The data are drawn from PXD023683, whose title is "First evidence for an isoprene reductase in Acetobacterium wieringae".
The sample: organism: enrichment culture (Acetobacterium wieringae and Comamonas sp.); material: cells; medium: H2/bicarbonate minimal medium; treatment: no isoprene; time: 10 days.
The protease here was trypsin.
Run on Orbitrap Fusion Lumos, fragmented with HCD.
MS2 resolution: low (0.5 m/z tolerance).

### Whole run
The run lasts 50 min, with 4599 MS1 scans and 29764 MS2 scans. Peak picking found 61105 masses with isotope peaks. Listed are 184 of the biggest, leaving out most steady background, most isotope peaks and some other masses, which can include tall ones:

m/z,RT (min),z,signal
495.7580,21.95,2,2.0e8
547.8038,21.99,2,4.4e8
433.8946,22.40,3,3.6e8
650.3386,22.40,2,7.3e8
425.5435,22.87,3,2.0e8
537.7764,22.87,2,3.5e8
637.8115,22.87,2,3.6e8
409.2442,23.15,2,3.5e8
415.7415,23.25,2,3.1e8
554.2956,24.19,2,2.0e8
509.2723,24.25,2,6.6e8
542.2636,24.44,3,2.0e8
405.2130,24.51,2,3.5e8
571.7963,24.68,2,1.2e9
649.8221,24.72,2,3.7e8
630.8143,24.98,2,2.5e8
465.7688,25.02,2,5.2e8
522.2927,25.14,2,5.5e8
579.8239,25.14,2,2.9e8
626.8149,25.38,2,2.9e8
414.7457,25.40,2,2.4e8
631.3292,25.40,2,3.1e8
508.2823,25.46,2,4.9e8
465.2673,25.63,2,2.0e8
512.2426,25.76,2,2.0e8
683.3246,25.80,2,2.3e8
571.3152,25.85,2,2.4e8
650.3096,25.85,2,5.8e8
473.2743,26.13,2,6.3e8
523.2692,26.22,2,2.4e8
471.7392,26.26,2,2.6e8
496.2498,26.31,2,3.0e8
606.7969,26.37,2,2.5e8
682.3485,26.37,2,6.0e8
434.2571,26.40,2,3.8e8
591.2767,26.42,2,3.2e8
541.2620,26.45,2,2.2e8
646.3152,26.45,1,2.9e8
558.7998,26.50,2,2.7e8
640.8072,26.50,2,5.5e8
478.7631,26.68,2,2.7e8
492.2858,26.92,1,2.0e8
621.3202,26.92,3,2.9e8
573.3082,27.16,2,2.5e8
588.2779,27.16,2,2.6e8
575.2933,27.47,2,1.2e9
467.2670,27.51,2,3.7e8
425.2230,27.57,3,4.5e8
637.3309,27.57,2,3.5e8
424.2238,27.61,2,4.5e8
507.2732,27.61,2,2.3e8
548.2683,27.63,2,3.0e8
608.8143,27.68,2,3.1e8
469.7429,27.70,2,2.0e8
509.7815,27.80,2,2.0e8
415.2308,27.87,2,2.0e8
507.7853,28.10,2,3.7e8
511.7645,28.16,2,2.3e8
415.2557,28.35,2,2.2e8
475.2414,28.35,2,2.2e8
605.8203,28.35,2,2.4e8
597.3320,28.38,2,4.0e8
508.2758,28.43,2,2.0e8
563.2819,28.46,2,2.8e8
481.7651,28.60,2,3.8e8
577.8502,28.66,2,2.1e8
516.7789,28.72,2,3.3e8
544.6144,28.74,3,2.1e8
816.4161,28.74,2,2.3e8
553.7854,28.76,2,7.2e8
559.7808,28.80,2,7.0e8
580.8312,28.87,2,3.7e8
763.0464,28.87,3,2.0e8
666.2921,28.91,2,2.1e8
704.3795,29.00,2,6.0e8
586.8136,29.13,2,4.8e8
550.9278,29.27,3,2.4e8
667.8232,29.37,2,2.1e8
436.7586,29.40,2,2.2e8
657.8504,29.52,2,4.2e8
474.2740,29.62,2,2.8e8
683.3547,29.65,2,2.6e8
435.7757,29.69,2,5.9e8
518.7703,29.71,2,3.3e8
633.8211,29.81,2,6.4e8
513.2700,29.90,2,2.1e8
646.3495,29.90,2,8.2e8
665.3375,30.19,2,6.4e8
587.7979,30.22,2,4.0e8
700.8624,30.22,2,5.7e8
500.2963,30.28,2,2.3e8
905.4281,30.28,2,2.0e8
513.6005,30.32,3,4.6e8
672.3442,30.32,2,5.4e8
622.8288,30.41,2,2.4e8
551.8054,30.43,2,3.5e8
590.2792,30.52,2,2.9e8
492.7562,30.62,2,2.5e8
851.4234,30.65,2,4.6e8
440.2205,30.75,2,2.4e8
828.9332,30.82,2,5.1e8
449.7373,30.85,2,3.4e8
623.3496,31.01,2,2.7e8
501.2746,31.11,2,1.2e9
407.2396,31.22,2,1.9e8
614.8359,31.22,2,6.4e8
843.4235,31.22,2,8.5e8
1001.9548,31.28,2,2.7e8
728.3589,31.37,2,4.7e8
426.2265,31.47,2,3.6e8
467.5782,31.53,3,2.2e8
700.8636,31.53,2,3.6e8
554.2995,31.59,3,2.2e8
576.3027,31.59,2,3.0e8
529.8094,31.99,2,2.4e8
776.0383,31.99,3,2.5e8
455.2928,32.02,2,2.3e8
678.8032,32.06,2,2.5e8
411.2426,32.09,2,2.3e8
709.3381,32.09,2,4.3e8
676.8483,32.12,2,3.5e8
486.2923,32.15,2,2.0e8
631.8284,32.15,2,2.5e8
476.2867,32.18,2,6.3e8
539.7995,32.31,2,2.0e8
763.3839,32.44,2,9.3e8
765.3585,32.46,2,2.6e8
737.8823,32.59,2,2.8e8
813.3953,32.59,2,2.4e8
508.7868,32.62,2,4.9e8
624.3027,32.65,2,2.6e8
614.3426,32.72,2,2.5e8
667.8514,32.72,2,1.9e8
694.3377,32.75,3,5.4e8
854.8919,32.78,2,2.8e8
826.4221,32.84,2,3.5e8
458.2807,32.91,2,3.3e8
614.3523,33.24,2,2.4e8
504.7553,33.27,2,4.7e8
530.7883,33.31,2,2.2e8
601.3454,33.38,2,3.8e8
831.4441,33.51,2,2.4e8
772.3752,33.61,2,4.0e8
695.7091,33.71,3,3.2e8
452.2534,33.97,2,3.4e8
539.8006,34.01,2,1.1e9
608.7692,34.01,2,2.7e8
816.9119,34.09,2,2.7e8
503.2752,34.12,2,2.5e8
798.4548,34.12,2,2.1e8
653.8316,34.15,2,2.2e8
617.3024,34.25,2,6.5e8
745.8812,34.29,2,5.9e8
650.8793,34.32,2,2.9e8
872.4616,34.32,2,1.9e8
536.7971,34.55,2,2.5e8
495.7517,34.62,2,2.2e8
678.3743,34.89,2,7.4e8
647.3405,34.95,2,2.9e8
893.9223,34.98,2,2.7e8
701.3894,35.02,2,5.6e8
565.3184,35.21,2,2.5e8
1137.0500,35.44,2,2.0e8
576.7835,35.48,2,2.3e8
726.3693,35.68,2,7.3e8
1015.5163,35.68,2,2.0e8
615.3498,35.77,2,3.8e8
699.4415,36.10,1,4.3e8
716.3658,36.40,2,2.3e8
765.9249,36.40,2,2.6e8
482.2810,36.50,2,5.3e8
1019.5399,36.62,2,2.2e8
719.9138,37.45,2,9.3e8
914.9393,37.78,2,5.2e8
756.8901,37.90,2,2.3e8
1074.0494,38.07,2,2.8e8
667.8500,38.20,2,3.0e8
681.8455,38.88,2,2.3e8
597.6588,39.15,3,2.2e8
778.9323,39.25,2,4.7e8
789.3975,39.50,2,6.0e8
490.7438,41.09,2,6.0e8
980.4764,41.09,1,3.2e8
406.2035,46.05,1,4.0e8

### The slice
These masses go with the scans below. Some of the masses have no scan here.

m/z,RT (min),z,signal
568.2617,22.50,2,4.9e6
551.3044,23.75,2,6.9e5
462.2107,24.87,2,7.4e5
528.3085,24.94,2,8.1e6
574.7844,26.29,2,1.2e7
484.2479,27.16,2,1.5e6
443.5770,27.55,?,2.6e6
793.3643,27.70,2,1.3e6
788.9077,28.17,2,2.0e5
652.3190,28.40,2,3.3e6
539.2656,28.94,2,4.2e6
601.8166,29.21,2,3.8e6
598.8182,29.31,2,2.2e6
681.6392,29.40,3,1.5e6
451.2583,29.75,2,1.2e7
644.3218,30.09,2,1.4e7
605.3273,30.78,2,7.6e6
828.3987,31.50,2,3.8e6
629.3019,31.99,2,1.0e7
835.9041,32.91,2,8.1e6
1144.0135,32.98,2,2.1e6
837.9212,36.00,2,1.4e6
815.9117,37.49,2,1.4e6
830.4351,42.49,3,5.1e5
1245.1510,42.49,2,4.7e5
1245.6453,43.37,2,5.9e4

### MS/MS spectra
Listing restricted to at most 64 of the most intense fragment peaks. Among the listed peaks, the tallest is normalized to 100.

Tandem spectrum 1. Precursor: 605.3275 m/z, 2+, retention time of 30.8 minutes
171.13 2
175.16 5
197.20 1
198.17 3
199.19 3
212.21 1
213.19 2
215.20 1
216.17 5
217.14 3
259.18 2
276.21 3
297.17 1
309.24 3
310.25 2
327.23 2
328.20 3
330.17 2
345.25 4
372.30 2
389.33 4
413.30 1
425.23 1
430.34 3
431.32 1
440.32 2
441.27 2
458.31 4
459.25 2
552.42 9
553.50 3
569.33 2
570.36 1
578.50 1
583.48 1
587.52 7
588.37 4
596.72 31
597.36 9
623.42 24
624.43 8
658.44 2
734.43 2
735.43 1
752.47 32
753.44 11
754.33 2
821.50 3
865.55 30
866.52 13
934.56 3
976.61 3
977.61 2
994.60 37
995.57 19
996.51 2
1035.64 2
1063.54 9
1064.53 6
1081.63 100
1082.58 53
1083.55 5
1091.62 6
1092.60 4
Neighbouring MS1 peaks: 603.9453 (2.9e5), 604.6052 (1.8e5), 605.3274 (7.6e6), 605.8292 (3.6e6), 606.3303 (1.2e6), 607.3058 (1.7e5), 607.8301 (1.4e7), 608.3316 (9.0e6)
Proposed peptide: KSELEAYLTR
ID confidence: 99%
Identified fragments: 175.16: y1, 198.17: b2-H2O, 216.17: b2, 259.18: y2-NH3, 276.21: y2, 327.23: b3-H2O, 328.20: b3-NH3, 345.25: b3, 372.30: y3-NH3, 389.33: y3, 430.34: a4, 440.32: b4-H2O, 441.27: b4-NH3, 458.31: b4, 552.42: y4, 553.50: y4 M+1, 569.33: b5-H2O, 596.72: precursor-H2O 2+, 623.42: y5, 624.43: y5 M+1, 658.44: b6, 752.47: y6, 753.44: y6 M+1, 821.50: b7, 865.55: y7, 866.52: y7 M+1, 934.56: b8, 976.61: y8-H2O, 994.60: y8, 995.57: y8 M+1, 1035.64: b9, 1063.54: y9-H2O, 1081.63: y9, 1082.58: y9 M+1

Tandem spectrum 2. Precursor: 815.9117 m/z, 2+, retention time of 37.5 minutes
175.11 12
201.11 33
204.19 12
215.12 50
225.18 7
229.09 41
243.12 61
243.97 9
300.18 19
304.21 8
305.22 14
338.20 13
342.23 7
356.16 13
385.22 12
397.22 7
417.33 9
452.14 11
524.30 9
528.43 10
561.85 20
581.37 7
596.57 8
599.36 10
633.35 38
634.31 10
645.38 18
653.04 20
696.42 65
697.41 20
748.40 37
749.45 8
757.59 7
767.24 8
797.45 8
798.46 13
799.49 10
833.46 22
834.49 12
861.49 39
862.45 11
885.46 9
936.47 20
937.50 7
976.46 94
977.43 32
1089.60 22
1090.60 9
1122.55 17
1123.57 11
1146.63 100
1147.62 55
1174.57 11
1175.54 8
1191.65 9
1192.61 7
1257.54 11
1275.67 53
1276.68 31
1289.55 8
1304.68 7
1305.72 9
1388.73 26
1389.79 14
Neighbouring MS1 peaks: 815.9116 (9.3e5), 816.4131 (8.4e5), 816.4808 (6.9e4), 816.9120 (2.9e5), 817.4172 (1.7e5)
Proposed peptide: ELLEGIDLDSEIER
ID confidence: 99%
Identified fragments: 175.11: y1, 215.12: a2, 225.18: b2-H2O, 243.12: b2, 304.21: y2, 338.20: b3-H2O, 356.16: b3, 417.33: y3, 524.30: b5-H2O, 633.35: y5, 634.31: y5 M+1, 748.40: y6, 749.45: y6 M+1, 861.49: y7, 862.45: y7 M+1, 976.46: y8, 977.43: y8 M+1, 1089.60: y9, 1090.60: y9 M+1, 1146.63: y10, 1147.62: y10 M+1, 1275.67: y11, 1276.68: y11 M+1, 1388.73: y12, 1389.79: y12 M+1

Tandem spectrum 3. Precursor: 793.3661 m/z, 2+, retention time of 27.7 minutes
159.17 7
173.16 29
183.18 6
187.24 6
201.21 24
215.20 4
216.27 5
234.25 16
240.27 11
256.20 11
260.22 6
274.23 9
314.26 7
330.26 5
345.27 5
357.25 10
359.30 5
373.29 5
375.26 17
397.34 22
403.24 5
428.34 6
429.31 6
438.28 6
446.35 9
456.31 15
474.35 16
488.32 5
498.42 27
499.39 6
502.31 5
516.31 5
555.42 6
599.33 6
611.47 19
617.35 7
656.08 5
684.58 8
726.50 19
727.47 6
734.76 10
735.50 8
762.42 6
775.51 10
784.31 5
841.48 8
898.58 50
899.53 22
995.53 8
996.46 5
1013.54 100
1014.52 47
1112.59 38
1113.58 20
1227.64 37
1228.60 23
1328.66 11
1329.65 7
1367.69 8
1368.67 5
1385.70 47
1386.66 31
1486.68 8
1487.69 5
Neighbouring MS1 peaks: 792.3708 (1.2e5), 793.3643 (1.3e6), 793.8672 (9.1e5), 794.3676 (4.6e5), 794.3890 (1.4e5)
Proposed peptide: VTGTDVDGDDLTYSK
ID confidence: 99%
Identified fragments: 173.16: a2, 183.18: b2-H2O, 201.21: b2, 216.27: y2-H2O, 234.25: y2, 240.27: b3-H2O, 359.30: b4, 397.34: y3, 446.35: a5, 456.31: b5-H2O, 474.35: b5, 498.42: y4, 499.39: y4 M+1, 555.42: b6-H2O, 611.47: y5, 684.58: y13-H2O 2+, 726.50: y6, 841.48: y7, 898.58: y8, 899.53: y8 M+1, 995.53: y9-H2O, 1013.54: y9, 1014.52: y9 M+1, 1112.59: y10, 1113.58: y10 M+1, 1227.64: y11, 1228.60: y11 M+1, 1328.66: y12, 1329.65: y12 M+1, 1367.69: y13-H2O, 1385.70: y13, 1386.66: y13 M+1, 1486.68: y14, 1487.69: y14 M+1

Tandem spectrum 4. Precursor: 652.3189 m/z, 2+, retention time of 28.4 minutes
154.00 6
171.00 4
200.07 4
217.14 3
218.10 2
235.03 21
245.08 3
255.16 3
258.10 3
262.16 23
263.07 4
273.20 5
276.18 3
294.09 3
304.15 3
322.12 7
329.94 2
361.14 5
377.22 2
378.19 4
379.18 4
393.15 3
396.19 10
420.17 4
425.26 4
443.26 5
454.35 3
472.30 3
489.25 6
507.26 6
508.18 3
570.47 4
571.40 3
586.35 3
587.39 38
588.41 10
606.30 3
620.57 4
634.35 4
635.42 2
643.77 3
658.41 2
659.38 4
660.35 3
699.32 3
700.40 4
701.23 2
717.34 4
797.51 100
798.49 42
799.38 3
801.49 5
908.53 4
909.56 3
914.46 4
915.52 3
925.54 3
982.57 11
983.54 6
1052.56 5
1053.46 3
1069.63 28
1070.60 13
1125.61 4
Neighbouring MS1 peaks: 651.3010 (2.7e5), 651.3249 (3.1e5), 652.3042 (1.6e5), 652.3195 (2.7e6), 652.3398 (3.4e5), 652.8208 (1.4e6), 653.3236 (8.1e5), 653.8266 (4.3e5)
Proposed peptide: SM[Oxidation]SGQPLPLDSR
ID confidence: 99%
Identified fragments: 217.14: b2-H2O, 235.03: b2, 262.16: y2, 294.09: a3, 304.15: b3-H2O, 322.12: b3, 361.14: b4-H2O, 377.22: y3, 379.18: b4, 472.30: y4-H2O, 489.25: b5-H2O, 507.26: b5, 508.18: b5 M+1, 586.35: b6-H2O, 587.39: y5, 588.41: y5 M+1, 699.32: b7-H2O, 717.34: b7, 797.51: y7, 798.49: y7 M+1, 908.53: y8-NH3, 925.54: y8, 982.57: y9, 983.54: y9 M+1, 1052.56: y10-NH3, 1053.46: y10-NH3 M+1, 1069.63: y10, 1070.60: y10 M+1

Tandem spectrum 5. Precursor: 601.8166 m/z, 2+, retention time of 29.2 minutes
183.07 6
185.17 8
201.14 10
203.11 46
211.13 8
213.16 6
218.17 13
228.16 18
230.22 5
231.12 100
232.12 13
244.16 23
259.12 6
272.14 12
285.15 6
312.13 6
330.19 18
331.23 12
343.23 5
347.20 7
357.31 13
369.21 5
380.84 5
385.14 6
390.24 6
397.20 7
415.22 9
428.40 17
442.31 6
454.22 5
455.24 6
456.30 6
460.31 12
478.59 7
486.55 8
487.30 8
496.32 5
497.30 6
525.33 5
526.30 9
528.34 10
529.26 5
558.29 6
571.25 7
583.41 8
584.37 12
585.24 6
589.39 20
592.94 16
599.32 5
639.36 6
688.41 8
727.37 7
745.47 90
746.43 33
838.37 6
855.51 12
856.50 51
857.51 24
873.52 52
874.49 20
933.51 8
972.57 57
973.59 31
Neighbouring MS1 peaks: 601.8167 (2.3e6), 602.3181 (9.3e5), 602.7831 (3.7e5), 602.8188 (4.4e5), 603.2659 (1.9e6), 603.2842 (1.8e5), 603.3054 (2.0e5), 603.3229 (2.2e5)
Proposed peptide: TEVQGVEELAK
ID confidence: 99%
Identified fragments: 201.14: y2-NH3, 203.11: a2, 213.16: b2-H2O, 218.17: y2, 231.12: b2, 312.13: b3-H2O, 330.19: b3, 331.23: y3, 428.40: y8-H2O 2+, 442.31: y4-H2O, 460.31: y4, 497.30: b5-H2O, 571.25: y5-H2O, 589.39: y5, 592.94: precursor-H2O 2+, 688.41: y6, 727.37: y7-H2O, 745.47: y7, 746.43: y7 M+1, 855.51: y8-H2O, 856.50: y8-NH3, 857.51: y8-NH3 M+1, 873.52: y8, 874.49: y8 M+1, 972.57: y9, 973.59: y9 M+1

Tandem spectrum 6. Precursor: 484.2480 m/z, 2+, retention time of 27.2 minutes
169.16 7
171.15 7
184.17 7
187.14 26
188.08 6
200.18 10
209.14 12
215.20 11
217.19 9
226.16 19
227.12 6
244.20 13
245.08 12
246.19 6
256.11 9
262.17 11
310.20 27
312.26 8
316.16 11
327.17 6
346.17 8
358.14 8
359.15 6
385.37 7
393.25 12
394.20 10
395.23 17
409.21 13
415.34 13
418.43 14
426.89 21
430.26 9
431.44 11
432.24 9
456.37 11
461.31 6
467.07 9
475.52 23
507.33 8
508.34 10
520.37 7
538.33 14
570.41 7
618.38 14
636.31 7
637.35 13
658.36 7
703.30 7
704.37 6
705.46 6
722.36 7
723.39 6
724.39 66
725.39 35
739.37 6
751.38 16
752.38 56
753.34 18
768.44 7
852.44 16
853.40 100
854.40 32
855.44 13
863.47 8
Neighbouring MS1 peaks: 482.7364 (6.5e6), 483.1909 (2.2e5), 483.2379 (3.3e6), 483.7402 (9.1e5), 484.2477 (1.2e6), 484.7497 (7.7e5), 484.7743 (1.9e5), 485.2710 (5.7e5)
Proposed peptide: DKWEVYK
ID confidence: 98%
Identified fragments: 226.16: b2-H2O, 244.20: b2, 310.20: y2, 409.21: y3, 426.89: y6 2+, 430.26: b3, 475.52: precursor-H2O 2+, 520.37: y4-H2O, 538.33: y4, 658.36: b5, 724.39: y5, 725.39: y5 M+1, 852.44: y6

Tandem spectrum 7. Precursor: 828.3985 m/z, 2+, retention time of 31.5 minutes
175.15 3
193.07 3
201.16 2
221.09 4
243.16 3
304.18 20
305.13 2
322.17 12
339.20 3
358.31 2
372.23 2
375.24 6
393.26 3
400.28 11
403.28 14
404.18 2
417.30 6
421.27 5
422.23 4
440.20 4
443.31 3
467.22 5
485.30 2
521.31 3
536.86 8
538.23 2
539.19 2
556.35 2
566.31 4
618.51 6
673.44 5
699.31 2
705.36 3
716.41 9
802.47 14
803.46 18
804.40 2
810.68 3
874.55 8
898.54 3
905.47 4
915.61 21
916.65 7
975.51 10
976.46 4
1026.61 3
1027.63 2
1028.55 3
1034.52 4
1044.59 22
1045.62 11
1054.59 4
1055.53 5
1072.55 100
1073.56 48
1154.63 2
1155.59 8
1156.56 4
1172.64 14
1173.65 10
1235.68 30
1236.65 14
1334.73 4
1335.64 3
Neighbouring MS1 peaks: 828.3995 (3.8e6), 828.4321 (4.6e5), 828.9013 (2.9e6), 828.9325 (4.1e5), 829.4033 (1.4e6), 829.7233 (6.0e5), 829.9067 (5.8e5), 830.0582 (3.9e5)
Proposed peptide: GYTVYPTASPSDLER
ID confidence: 99%
Identified fragments: 175.15: y1, 193.07: a2, 221.09: b2, 304.18: y2 or b3-H2O, 322.17: b3, 393.26: a4, 400.28: y3-NH3, 403.28: b4-H2O, 404.18: b4-H2O M+1, 417.30: y3, 421.27: b4, 536.86: y10 2+, 556.35: a5, 566.31: b5-H2O, 618.51: y11 2+, 699.31: y6-NH3, 716.41: y6, 803.46: y7, 804.40: y7 M+1, 874.55: y8, 975.51: y9, 976.46: y9 M+1, 1054.59: y10-H2O, 1055.53: y10-NH3, 1072.55: y10, 1073.56: y10 M+1, 1235.68: y11, 1236.65: y11 M+1

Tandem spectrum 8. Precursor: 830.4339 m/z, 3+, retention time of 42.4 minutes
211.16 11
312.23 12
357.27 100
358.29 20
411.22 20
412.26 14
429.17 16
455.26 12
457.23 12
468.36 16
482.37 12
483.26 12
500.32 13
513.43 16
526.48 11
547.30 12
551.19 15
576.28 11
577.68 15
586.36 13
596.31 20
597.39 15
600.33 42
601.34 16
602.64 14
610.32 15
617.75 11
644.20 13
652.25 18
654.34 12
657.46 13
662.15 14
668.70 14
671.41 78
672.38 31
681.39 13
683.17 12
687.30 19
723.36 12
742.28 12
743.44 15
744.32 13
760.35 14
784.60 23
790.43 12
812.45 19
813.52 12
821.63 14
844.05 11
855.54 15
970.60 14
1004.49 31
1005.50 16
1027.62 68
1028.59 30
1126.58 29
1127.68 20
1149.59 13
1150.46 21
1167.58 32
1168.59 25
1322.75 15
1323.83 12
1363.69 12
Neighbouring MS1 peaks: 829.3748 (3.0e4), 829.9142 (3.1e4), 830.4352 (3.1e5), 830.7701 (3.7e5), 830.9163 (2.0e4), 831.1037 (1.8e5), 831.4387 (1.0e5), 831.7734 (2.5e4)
Proposed peptide: AGNSVALFEDYPVVGDAIASGVPLK
ID confidence: 99%
Identified fragments: 312.23: b4-H2O, 357.27: y3, 358.29: y3 M+1, 411.22: b5-H2O, 429.17: b5, 500.32: b6, 513.43: y5, 596.31: b7-NH3, 600.33: y6, 601.34: y6 M+1, 662.15: y14 2+, 671.41: y7, 672.38: y7 M+1, 743.44: y15 2+ or b8-NH3, 760.35: b8 or b15 2+, 784.60: y8, 855.54: y9, 970.60: y10, 1004.49: b10, 1005.50: b10 M+1, 1027.62: y11, 1028.59: y11 M+1, 1126.58: y12, 1127.68: y12 M+1, 1149.59: b11-H2O, 1167.58: b11, 1168.59: b11 M+1, 1322.75: y14, 1323.83: y14 M+1, 1363.69: b13

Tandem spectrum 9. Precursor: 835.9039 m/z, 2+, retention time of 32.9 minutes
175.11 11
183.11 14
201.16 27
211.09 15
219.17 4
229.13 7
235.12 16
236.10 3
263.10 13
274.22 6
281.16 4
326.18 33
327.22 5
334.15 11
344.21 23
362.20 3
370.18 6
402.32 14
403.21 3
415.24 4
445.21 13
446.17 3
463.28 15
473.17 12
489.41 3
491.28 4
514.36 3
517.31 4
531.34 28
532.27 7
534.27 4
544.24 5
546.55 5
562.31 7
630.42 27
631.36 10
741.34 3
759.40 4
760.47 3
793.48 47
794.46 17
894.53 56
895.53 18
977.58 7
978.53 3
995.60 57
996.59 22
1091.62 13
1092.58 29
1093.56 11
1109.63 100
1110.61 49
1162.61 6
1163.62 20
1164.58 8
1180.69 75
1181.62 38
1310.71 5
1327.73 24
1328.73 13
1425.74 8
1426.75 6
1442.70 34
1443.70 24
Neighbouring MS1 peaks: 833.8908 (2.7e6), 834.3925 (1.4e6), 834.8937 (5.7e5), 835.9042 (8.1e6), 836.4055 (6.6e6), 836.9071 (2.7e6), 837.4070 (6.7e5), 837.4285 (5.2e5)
Proposed peptide: EVDFANTTYVEQVR
ID confidence: 99%
Identified fragments: 175.11: y1, 201.16: a2, 211.09: b2-H2O, 229.13: b2, 274.22: y2, 326.18: b3-H2O, 344.21: b3, 402.32: y3, 403.21: y3 M+1, 463.28: a4, 473.17: b4-H2O, 489.41: y8-H2O 2+, 491.28: b4, 514.36: y4-NH3, 531.34: y4, 532.27: y4 M+1, 534.27: a5, 544.24: b5-H2O, 562.31: b5, 630.42: y5, 631.36: y5 M+1, 759.40: b7-H2O, 793.48: y6, 794.46: y6 M+1, 894.53: y7, 895.53: y7 M+1, 977.58: y8-H2O, 995.60: y8, 996.59: y8 M+1, 1091.62: y9-H2O, 1092.58: y9-NH3, 1093.56: y9-NH3 M+1, 1109.63: y9, 1110.61: y9 M+1, 1162.61: y10-H2O, 1163.62: y10-NH3, 1164.58: y10-NH3 M+1, 1180.69: y10, 1181.62: y10 M+1, 1310.71: y11-NH3, 1327.73: y11, 1328.73: y11 M+1, 1425.74: y12-NH3, 1426.75: y12-NH3 M+1, 1442.70: y12, 1443.70: y12 M+1

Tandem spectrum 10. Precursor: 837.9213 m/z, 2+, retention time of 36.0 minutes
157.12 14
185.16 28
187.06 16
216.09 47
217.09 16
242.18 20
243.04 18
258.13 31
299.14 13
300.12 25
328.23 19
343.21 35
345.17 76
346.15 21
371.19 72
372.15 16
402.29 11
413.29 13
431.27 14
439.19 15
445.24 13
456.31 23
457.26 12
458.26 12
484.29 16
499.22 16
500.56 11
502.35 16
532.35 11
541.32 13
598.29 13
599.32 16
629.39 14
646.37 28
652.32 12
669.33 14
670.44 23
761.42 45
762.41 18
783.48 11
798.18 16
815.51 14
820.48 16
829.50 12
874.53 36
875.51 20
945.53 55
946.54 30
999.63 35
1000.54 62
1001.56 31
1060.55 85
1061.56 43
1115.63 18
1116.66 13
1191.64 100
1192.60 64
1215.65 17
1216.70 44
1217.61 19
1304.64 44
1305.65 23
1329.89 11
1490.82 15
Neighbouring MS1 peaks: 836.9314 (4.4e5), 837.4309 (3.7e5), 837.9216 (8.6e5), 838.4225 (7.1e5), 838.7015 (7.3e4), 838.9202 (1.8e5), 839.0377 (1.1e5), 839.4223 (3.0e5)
Proposed peptide: LAGEIMDALN[Deamidated]NSGAAVK
ID confidence: 95%
Identified fragments: 157.12: a2, 185.16: b2, 242.18: b3, 299.14: y3-H2O, 300.12: y3-NH3, 343.21: a4, 371.19: b4, 372.15: b4 M+1, 445.24: y5, 456.31: a5, 484.29: b5, 532.35: y6, 598.29: b6-NH3, 629.39: y7-NH3, 646.37: y7, 761.42: y8, 762.41: y8 M+1, 783.48: b8-H2O, 874.53: y9, 875.51: y9 M+1, 945.53: y10, 946.54: y10 M+1, 1060.55: y11, 1061.56: y11 M+1, 1191.64: y12, 1192.60: y12 M+1, 1304.64: y13, 1305.65: y13 M+1, 1490.82: y15

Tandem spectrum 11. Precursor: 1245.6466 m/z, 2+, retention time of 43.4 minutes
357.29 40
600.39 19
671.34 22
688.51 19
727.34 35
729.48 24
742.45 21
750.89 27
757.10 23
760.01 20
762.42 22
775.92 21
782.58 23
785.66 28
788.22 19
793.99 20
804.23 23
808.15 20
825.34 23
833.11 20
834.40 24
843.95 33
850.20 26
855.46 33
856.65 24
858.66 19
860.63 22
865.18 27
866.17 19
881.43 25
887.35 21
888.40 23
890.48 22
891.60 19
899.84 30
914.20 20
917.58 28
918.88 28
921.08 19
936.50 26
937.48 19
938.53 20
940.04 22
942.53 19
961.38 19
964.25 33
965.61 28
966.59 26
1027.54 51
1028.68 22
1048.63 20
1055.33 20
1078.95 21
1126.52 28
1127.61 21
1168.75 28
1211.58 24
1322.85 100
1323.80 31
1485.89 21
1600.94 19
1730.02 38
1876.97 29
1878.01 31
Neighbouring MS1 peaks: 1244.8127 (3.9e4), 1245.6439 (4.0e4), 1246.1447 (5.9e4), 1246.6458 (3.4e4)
Compared with scan 8, the neutral mass is about 1.00 Da heavier. Shared peaks include that scan's y3, y6, y7, y9, y11, y12 and y14.
Proposed peptide: AGN[Deamidated]SVALFEDYPVVGDAIASGVPLK
ID confidence: 50%
Lower-ranked matches: AGNSVALFEDYPVVGDAIASGVPLK via the M+1 peak [30%]
The extra dalton could be deamidation or an isotope peak.
Identified fragments for the leading candidate: 357.29: y3, 600.39: y6, 671.34: y7, 855.46: y9, 890.48: b9, 1027.54: y11, 1028.68: y11 M+1, 1126.52: y12, 1127.61: y12 M+1, 1168.75: b11, 1322.85: y14, 1323.80: y14 M+1, 1485.89: y15, 1600.94: y16, 1730.02: y17, 1876.97: y18, 1878.01: y18 M+1

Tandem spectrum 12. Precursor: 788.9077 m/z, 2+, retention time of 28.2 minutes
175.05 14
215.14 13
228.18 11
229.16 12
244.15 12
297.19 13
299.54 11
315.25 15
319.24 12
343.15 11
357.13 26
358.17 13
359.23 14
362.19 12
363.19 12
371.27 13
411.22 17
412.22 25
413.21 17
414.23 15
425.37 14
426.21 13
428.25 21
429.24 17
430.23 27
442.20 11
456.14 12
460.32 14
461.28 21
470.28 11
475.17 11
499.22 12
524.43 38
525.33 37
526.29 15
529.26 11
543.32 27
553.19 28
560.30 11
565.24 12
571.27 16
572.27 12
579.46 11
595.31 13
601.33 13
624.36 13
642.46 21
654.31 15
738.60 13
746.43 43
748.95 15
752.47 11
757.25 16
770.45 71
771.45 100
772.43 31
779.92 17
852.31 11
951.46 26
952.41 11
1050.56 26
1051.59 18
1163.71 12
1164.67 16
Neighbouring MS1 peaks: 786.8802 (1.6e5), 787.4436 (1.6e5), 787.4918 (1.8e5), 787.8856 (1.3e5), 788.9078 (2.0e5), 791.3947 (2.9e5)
Proposed peptide: AGVDALVVDTAHGHSK
ID confidence: 99%
Identified fragments: 228.18: b3, 315.25: a4, 343.15: b4, 371.27: y3, 411.22: y4-NH3, 428.25: y4, 499.22: a6, 565.24: y5, 779.92: precursor-H2O 2+, 852.31: y8, 951.46: y9, 952.41: y9 M+1, 1050.56: y10, 1051.59: y10 M+1, 1163.71: y11

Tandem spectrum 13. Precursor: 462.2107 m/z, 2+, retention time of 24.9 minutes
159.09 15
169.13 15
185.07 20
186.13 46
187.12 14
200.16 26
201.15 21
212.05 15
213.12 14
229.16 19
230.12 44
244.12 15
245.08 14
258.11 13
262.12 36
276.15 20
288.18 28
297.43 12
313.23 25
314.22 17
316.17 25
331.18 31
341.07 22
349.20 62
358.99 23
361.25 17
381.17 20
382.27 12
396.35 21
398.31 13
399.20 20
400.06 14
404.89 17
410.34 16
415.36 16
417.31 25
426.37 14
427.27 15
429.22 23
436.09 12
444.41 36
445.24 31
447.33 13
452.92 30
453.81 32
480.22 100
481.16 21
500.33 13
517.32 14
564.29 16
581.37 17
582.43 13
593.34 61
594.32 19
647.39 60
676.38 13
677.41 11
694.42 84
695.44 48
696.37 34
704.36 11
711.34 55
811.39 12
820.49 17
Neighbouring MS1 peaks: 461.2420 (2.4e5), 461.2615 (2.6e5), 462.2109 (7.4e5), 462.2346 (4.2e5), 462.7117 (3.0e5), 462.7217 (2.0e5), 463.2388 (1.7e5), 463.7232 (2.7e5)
Proposed peptide: DNTLMSDK
ID confidence: 99%
Identified fragments: 212.05: b2-H2O, 230.12: b2, 262.12: y2, 297.43: y5 2+, 313.23: b3-H2O, 331.18: b3, 349.20: y3, 404.89: y7 2+, 452.92: precursor-H2O 2+, 480.22: y4, 481.16: y4 M+1, 593.34: y5, 594.32: y5 M+1, 676.38: y6-H2O, 694.42: y6, 695.44: y6 M+1

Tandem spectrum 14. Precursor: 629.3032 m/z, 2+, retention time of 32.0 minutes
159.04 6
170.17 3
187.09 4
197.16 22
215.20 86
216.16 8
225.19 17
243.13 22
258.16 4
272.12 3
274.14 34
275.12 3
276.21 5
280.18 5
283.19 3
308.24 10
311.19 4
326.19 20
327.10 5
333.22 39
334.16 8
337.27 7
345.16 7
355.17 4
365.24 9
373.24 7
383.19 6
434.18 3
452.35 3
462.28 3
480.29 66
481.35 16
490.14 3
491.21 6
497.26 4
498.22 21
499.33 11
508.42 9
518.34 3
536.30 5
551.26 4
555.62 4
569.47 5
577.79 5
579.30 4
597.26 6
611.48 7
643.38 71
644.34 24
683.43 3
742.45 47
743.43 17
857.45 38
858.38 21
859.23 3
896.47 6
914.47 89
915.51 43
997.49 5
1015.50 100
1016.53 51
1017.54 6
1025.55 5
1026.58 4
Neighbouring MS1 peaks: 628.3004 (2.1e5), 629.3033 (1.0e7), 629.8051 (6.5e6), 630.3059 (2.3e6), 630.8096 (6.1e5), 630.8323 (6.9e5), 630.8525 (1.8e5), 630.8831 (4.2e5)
Proposed peptide: ELTGDVYFGEK
ID confidence: 99%
Identified fragments: 215.20: a2, 225.19: b2-H2O, 243.13: b2, 258.16: y2-H2O, 276.21: y2, 326.19: b3-H2O, 333.22: y3, 373.24: a4, 383.19: b4-H2O, 462.28: y4-H2O, 480.29: y4, 481.35: y4 M+1, 498.22: b5-H2O, 508.42: y9 2+, 597.26: b6-H2O, 643.38: y5, 644.34: y5 M+1, 742.45: y6, 743.43: y6 M+1, 857.45: y7, 858.38: y7 M+1, 896.47: y8-H2O, 914.47: y8, 915.51: y8 M+1, 997.49: y9-H2O, 1015.50: y9, 1016.53: y9 M+1

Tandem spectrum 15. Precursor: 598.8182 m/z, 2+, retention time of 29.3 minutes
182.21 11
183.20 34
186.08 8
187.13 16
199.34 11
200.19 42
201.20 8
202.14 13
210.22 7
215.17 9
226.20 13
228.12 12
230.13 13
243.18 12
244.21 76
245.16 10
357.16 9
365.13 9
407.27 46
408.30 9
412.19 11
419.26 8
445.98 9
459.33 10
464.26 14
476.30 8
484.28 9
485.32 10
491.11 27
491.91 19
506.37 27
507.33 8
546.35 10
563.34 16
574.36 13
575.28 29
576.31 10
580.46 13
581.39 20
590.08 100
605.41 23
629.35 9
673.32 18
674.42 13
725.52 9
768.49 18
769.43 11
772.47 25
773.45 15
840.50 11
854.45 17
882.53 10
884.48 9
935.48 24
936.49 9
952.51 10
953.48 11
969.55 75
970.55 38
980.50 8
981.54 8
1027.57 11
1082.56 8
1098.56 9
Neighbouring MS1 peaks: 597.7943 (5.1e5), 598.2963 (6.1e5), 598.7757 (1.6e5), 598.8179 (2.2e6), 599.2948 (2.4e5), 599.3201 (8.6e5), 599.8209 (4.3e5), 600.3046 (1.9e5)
Proposed peptide: QVSNYVVYPK
ID confidence: 99%
Identified fragments: 200.19: a2, 210.22: b2-H2O, 226.20: y2-H2O, 228.12: b2, 244.21: y2, 407.27: y3, 408.30: y3 M+1, 412.19: b4-NH3, 476.30: y8-H2O 2+, 485.32: y8 2+, 506.37: y4, 507.33: y4 M+1, 574.36: b5-H2O, 575.28: b5-NH3, 576.31: b5-NH3 M+1, 590.08: precursor-H2O 2+, 605.41: y5, 673.32: b6-H2O, 768.49: y6, 769.43: y6 M+1, 772.47: b7-H2O, 882.53: y7, 935.48: b8-H2O, 952.51: y8-NH3, 953.48: b8, 969.55: y8, 970.55: y8 M+1

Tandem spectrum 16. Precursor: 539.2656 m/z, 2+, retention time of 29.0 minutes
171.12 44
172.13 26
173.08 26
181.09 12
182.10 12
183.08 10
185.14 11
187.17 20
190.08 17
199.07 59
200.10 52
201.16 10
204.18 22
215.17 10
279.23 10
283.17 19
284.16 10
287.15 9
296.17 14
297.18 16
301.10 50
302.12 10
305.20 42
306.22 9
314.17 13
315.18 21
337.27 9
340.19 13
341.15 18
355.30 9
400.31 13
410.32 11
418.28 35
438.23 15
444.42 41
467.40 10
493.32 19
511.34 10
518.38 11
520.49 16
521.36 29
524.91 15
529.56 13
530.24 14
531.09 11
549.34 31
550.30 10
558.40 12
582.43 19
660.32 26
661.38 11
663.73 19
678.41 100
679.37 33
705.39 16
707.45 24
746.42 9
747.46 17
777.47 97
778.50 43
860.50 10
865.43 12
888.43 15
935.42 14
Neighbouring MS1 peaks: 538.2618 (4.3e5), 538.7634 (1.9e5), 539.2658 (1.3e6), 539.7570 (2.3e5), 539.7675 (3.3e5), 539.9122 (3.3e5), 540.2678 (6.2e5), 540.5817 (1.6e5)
Proposed peptide: DGQVEMLTGK
ID confidence: 99%
Identified fragments: 173.08: b2, 187.17: y2-NH3, 204.18: y2, 283.17: b3-H2O, 301.10: b3, 305.20: y3, 400.31: b4 or y4-H2O, 418.28: y4, 511.34: b5-H2O, 530.24: precursor-H2O 2+, 549.34: y5, 550.30: y5 M+1, 660.32: b6, 678.41: y6, 679.37: y6 M+1, 777.47: y7, 778.50: y7 M+1

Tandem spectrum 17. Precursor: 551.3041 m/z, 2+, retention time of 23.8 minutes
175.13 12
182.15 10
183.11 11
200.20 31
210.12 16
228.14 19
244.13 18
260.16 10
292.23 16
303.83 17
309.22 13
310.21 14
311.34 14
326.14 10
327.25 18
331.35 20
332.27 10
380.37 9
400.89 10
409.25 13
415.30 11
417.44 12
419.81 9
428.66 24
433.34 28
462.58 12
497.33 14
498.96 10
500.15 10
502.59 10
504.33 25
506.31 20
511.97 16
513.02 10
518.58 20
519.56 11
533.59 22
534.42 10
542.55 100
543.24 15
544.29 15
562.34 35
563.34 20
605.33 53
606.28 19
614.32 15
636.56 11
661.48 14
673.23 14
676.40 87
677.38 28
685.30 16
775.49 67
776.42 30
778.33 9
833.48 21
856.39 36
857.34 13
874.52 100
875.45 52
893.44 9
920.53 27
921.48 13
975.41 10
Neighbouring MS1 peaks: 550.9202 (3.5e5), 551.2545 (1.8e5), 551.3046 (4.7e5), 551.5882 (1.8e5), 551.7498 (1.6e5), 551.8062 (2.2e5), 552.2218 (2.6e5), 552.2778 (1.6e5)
Proposed peptide: QVVVATGSNAR
ID confidence: 99%
Identified fragments: 175.13: y1, 200.20: a2, 210.12: b2-H2O, 228.14: b2, 309.22: b3-H2O, 310.21: b3-NH3, 327.25: b3, 409.25: b4-NH3, 497.33: b5, 504.33: y5, 542.55: precursor-H2O 2+, 605.33: y6, 606.28: y6 M+1, 676.40: y7, 677.38: y7 M+1, 775.49: y8, 776.42: y8 M+1, 856.39: b9, 857.34: b9 M+1, 874.52: y9, 875.45: y9 M+1

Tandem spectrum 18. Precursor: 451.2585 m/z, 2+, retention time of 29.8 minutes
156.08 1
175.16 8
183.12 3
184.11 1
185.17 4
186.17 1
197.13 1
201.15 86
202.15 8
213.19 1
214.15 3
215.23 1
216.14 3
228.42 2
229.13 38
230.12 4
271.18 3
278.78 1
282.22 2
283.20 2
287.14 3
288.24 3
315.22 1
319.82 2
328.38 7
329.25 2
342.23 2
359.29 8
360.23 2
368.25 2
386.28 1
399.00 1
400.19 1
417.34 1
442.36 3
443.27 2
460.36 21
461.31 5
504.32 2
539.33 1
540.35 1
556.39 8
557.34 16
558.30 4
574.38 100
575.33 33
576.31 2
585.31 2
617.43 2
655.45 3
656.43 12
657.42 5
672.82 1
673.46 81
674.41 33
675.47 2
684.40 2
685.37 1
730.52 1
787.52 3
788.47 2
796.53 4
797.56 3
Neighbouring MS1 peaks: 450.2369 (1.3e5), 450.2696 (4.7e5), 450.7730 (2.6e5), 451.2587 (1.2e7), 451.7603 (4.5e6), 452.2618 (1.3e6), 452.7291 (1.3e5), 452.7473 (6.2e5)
Proposed peptide: DLVNTAIR
ID confidence: 99%
Identified fragments: 175.16: y1, 201.15: a2, 229.13: b2, 271.18: y2-NH3, 288.24: y2, 342.23: y3-NH3, 359.29: y3, 360.23: y3 M+1, 460.36: y4, 461.31: y4 M+1, 556.39: y5-H2O, 557.34: y5-NH3, 558.30: y5-NH3 M+1, 574.38: y5, 575.33: y5 M+1, 655.45: y6-H2O, 656.43: y6-NH3, 657.42: y6-NH3 M+1, 673.46: y6, 674.41: y6 M+1

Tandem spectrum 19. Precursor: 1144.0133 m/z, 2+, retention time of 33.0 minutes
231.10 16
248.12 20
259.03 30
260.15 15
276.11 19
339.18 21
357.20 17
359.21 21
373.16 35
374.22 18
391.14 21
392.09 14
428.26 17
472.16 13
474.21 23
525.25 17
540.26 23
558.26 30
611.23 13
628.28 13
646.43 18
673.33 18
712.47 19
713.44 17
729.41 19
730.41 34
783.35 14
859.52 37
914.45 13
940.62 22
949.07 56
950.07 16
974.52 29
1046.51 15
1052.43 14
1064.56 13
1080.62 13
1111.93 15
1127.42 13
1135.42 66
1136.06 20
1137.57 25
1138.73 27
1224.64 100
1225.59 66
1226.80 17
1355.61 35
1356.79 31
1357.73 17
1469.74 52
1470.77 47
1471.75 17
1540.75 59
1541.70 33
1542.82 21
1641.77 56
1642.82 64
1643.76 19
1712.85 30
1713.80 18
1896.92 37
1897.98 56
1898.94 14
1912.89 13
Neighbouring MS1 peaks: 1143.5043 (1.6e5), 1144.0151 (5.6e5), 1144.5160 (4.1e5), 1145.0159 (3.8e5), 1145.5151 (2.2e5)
Proposed peptide: QFDPSATANMSYDEQQDVLK
ID confidence: 99%
Identified fragments: 248.12: a2, 259.03: b2-NH3, 276.11: b2, 359.21: y3, 373.16: b3-H2O, 391.14: b3, 474.21: y4, 558.26: b5-NH3, 628.28: b6-H2O, 646.43: b6, 712.47: y6-H2O, 729.41: b7-H2O, 730.41: y6, 859.52: y7, 914.45: b9-H2O, 949.07: y17 2+, 974.52: y8, 1046.51: b10-NH3, 1135.42: precursor-H2O 2+, 1137.57: y9, 1224.64: y10, 1225.59: y10 M+1, 1355.61: y11, 1356.79: y11 M+1, 1469.74: y12, 1470.77: y12 M+1, 1540.75: y13, 1541.70: y13 M+1, 1641.77: y14, 1642.82: y14 M+1, 1712.85: y15, 1713.80: y15 M+1, 1896.92: y17

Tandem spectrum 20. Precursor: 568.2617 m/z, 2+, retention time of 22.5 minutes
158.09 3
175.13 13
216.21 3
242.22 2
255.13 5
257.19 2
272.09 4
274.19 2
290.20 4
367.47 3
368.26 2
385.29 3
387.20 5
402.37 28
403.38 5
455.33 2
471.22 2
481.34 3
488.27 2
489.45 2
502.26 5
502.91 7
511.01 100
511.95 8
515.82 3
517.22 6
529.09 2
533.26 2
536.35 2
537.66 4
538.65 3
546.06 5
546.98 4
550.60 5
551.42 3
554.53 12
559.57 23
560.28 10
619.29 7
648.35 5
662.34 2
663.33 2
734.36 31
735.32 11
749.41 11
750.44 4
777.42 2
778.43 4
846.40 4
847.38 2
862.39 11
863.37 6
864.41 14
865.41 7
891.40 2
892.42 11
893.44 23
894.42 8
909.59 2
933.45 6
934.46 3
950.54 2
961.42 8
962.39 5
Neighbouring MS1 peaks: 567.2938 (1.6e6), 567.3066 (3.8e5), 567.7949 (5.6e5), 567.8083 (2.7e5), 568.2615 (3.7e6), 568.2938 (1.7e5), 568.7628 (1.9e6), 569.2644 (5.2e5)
Proposed peptide: DRDTMDQVR
ID confidence: 99%
Identified fragments: 158.09: y1-NH3, 175.13: y1, 255.13: b2-NH3, 257.19: y2-NH3, 272.09: b2, 274.19: y2, 385.29: y3-NH3, 387.20: b3, 402.37: y3, 403.38: y3 M+1, 471.22: b4-NH3, 488.27: b4, 511.01: y8 2+, 517.22: y4, 559.57: precursor-H2O 2+, 619.29: b5, 648.35: y5, 734.36: b6, 735.32: b6 M+1, 749.41: y6, 750.44: y6 M+1, 846.40: y7-H2O, 862.39: b7, 863.37: b7 M+1, 864.41: y7, 865.41: y7 M+1, 933.45: a8, 961.42: b8, 962.39: b8 M+1

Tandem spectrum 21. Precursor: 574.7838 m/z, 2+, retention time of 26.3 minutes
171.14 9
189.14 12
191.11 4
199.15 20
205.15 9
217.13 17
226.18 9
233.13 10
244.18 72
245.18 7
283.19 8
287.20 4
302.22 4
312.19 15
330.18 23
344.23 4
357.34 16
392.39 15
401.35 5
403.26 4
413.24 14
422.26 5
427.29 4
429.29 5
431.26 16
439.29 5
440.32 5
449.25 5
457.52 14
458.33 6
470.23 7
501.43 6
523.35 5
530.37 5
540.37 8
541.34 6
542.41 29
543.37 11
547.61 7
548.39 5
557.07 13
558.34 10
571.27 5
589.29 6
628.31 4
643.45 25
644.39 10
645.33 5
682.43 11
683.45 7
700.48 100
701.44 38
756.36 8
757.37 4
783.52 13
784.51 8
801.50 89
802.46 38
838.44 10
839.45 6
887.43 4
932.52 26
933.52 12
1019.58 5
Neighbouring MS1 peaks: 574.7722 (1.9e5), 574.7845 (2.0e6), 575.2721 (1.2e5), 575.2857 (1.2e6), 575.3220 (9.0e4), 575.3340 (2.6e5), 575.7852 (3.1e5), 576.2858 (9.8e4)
Proposed peptide: ESMTGTGQLPK
ID confidence: 99%
Identified fragments: 189.14: a2, 199.15: b2-H2O, 217.13: b2, 226.18: y2-H2O, 244.18: y2, 330.18: b3-H2O, 357.34: y3, 392.39: y8-H2O 2+, 401.35: y8 2+, 431.26: b4-H2O, 449.25: b4, 542.41: y5, 543.37: y5 M+1, 589.29: b6-H2O, 643.45: y6, 644.39: y6 M+1, 682.43: y7-H2O, 700.48: y7, 701.44: y7 M+1, 783.52: y8-H2O, 801.50: y8, 802.46: y8 M+1, 887.43: b9-H2O, 932.52: y9, 933.52: y9 M+1, 1019.58: y10

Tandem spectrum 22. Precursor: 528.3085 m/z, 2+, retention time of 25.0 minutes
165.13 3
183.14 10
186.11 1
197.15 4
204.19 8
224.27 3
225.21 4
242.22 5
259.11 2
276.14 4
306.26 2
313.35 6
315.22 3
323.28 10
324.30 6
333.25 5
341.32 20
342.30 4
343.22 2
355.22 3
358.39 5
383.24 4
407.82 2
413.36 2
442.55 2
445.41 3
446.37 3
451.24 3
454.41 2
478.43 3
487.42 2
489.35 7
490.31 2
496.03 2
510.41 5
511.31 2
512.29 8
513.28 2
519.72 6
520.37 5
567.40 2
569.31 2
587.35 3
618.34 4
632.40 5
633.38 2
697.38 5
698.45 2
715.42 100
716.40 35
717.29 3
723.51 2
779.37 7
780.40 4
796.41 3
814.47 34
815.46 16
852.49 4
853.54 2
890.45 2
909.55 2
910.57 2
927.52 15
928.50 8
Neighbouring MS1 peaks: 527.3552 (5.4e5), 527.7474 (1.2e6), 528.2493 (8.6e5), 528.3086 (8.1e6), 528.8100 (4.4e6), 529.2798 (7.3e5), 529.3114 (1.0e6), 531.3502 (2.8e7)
Proposed peptide: KLVPEGVEGK
ID confidence: 99%
Identified fragments: 204.19: y2, 224.27: b2-H2O, 225.21: b2-NH3, 242.22: b2, 313.35: a3, 315.22: y3-H2O, 323.28: b3-H2O, 333.25: y3, 341.32: b3, 489.35: y5, 490.31: y5 M+1, 567.40: b5, 618.34: y6, 697.38: y7-H2O, 715.42: y7, 716.40: y7 M+1, 723.51: b7, 796.41: y8-H2O, 814.47: y8, 815.46: y8 M+1, 852.49: b8, 853.54: b8 M+1, 927.52: y9, 928.50: y9 M+1

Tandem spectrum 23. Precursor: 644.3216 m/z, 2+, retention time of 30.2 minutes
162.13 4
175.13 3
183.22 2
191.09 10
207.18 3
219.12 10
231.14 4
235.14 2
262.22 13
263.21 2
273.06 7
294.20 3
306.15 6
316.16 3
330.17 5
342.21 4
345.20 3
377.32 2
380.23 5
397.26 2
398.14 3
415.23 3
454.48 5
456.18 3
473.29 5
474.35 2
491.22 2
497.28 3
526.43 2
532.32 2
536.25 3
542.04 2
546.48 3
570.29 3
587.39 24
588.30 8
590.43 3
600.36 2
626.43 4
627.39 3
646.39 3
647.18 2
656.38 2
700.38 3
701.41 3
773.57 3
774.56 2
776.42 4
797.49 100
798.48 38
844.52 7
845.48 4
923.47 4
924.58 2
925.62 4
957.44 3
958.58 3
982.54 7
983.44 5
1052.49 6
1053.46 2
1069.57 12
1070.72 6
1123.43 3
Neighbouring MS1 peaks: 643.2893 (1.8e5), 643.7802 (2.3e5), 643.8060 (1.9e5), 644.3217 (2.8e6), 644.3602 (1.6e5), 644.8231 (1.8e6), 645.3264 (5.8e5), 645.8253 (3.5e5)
Compared with scan 4, this peptide measures about 15.99 Da lighter. The peaks in common include scan 4's y2, y3, y5, y7, y8, y9 and y10. Moved by the same mass: that scan's b2 to 219.12, b3 to 306.15, b5 to 491.22, b7 to 701.41.
Proposed peptide: SMSGQPLPLDSR
ID confidence: 99%
Identified fragments: 175.13: y1, 191.09: a2, 219.12: b2, 262.22: y2, 306.15: b3, 345.20: b4-H2O, 377.32: y3, 491.22: b5, 587.39: y5, 588.30: b6, 700.38: y6, 701.41: b7, 797.49: y7, 925.62: y8, 982.54: y9, 983.44: y9 M+1, 1069.57: y10, 1070.72: y10 M+1

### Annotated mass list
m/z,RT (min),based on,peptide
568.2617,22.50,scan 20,DRDTMDQVR
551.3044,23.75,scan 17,QVVVATGSNAR
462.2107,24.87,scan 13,DNTLMSDK
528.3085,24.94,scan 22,KLVPEGVEGK
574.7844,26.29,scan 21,ESMTGTGQLPK
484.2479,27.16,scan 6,DKWEVYK
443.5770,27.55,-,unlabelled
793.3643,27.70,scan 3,VTGTDVDGDDLTYSK
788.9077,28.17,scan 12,AGVDALVVDTAHGHSK
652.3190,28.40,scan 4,SM[Oxidation]SGQPLPLDSR
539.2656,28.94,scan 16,DGQVEMLTGK
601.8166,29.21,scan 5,TEVQGVEELAK
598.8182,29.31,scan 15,QVSNYVVYPK
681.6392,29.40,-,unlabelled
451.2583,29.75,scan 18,DLVNTAIR
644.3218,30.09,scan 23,SMSGQPLPLDSR
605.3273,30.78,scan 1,KSELEAYLTR
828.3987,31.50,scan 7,GYTVYPTASPSDLER
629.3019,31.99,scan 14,ELTGDVYFGEK
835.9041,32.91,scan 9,EVDFANTTYVEQVR
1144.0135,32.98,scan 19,QFDPSATANMSYDEQQDVLK
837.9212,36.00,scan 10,LAGEIMDALN[Deamidated]NSGAAVK
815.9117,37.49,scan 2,ELLEGIDLDSEIER
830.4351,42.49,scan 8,AGNSVALFEDYPVVGDAIASGVPLK
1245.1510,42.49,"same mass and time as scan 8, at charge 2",AGNSVALFEDYPVVGDAIASGVPLK
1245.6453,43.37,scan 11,AGN[Deamidated]SVALFEDYPVVGDAIASGVPLK (uncertain)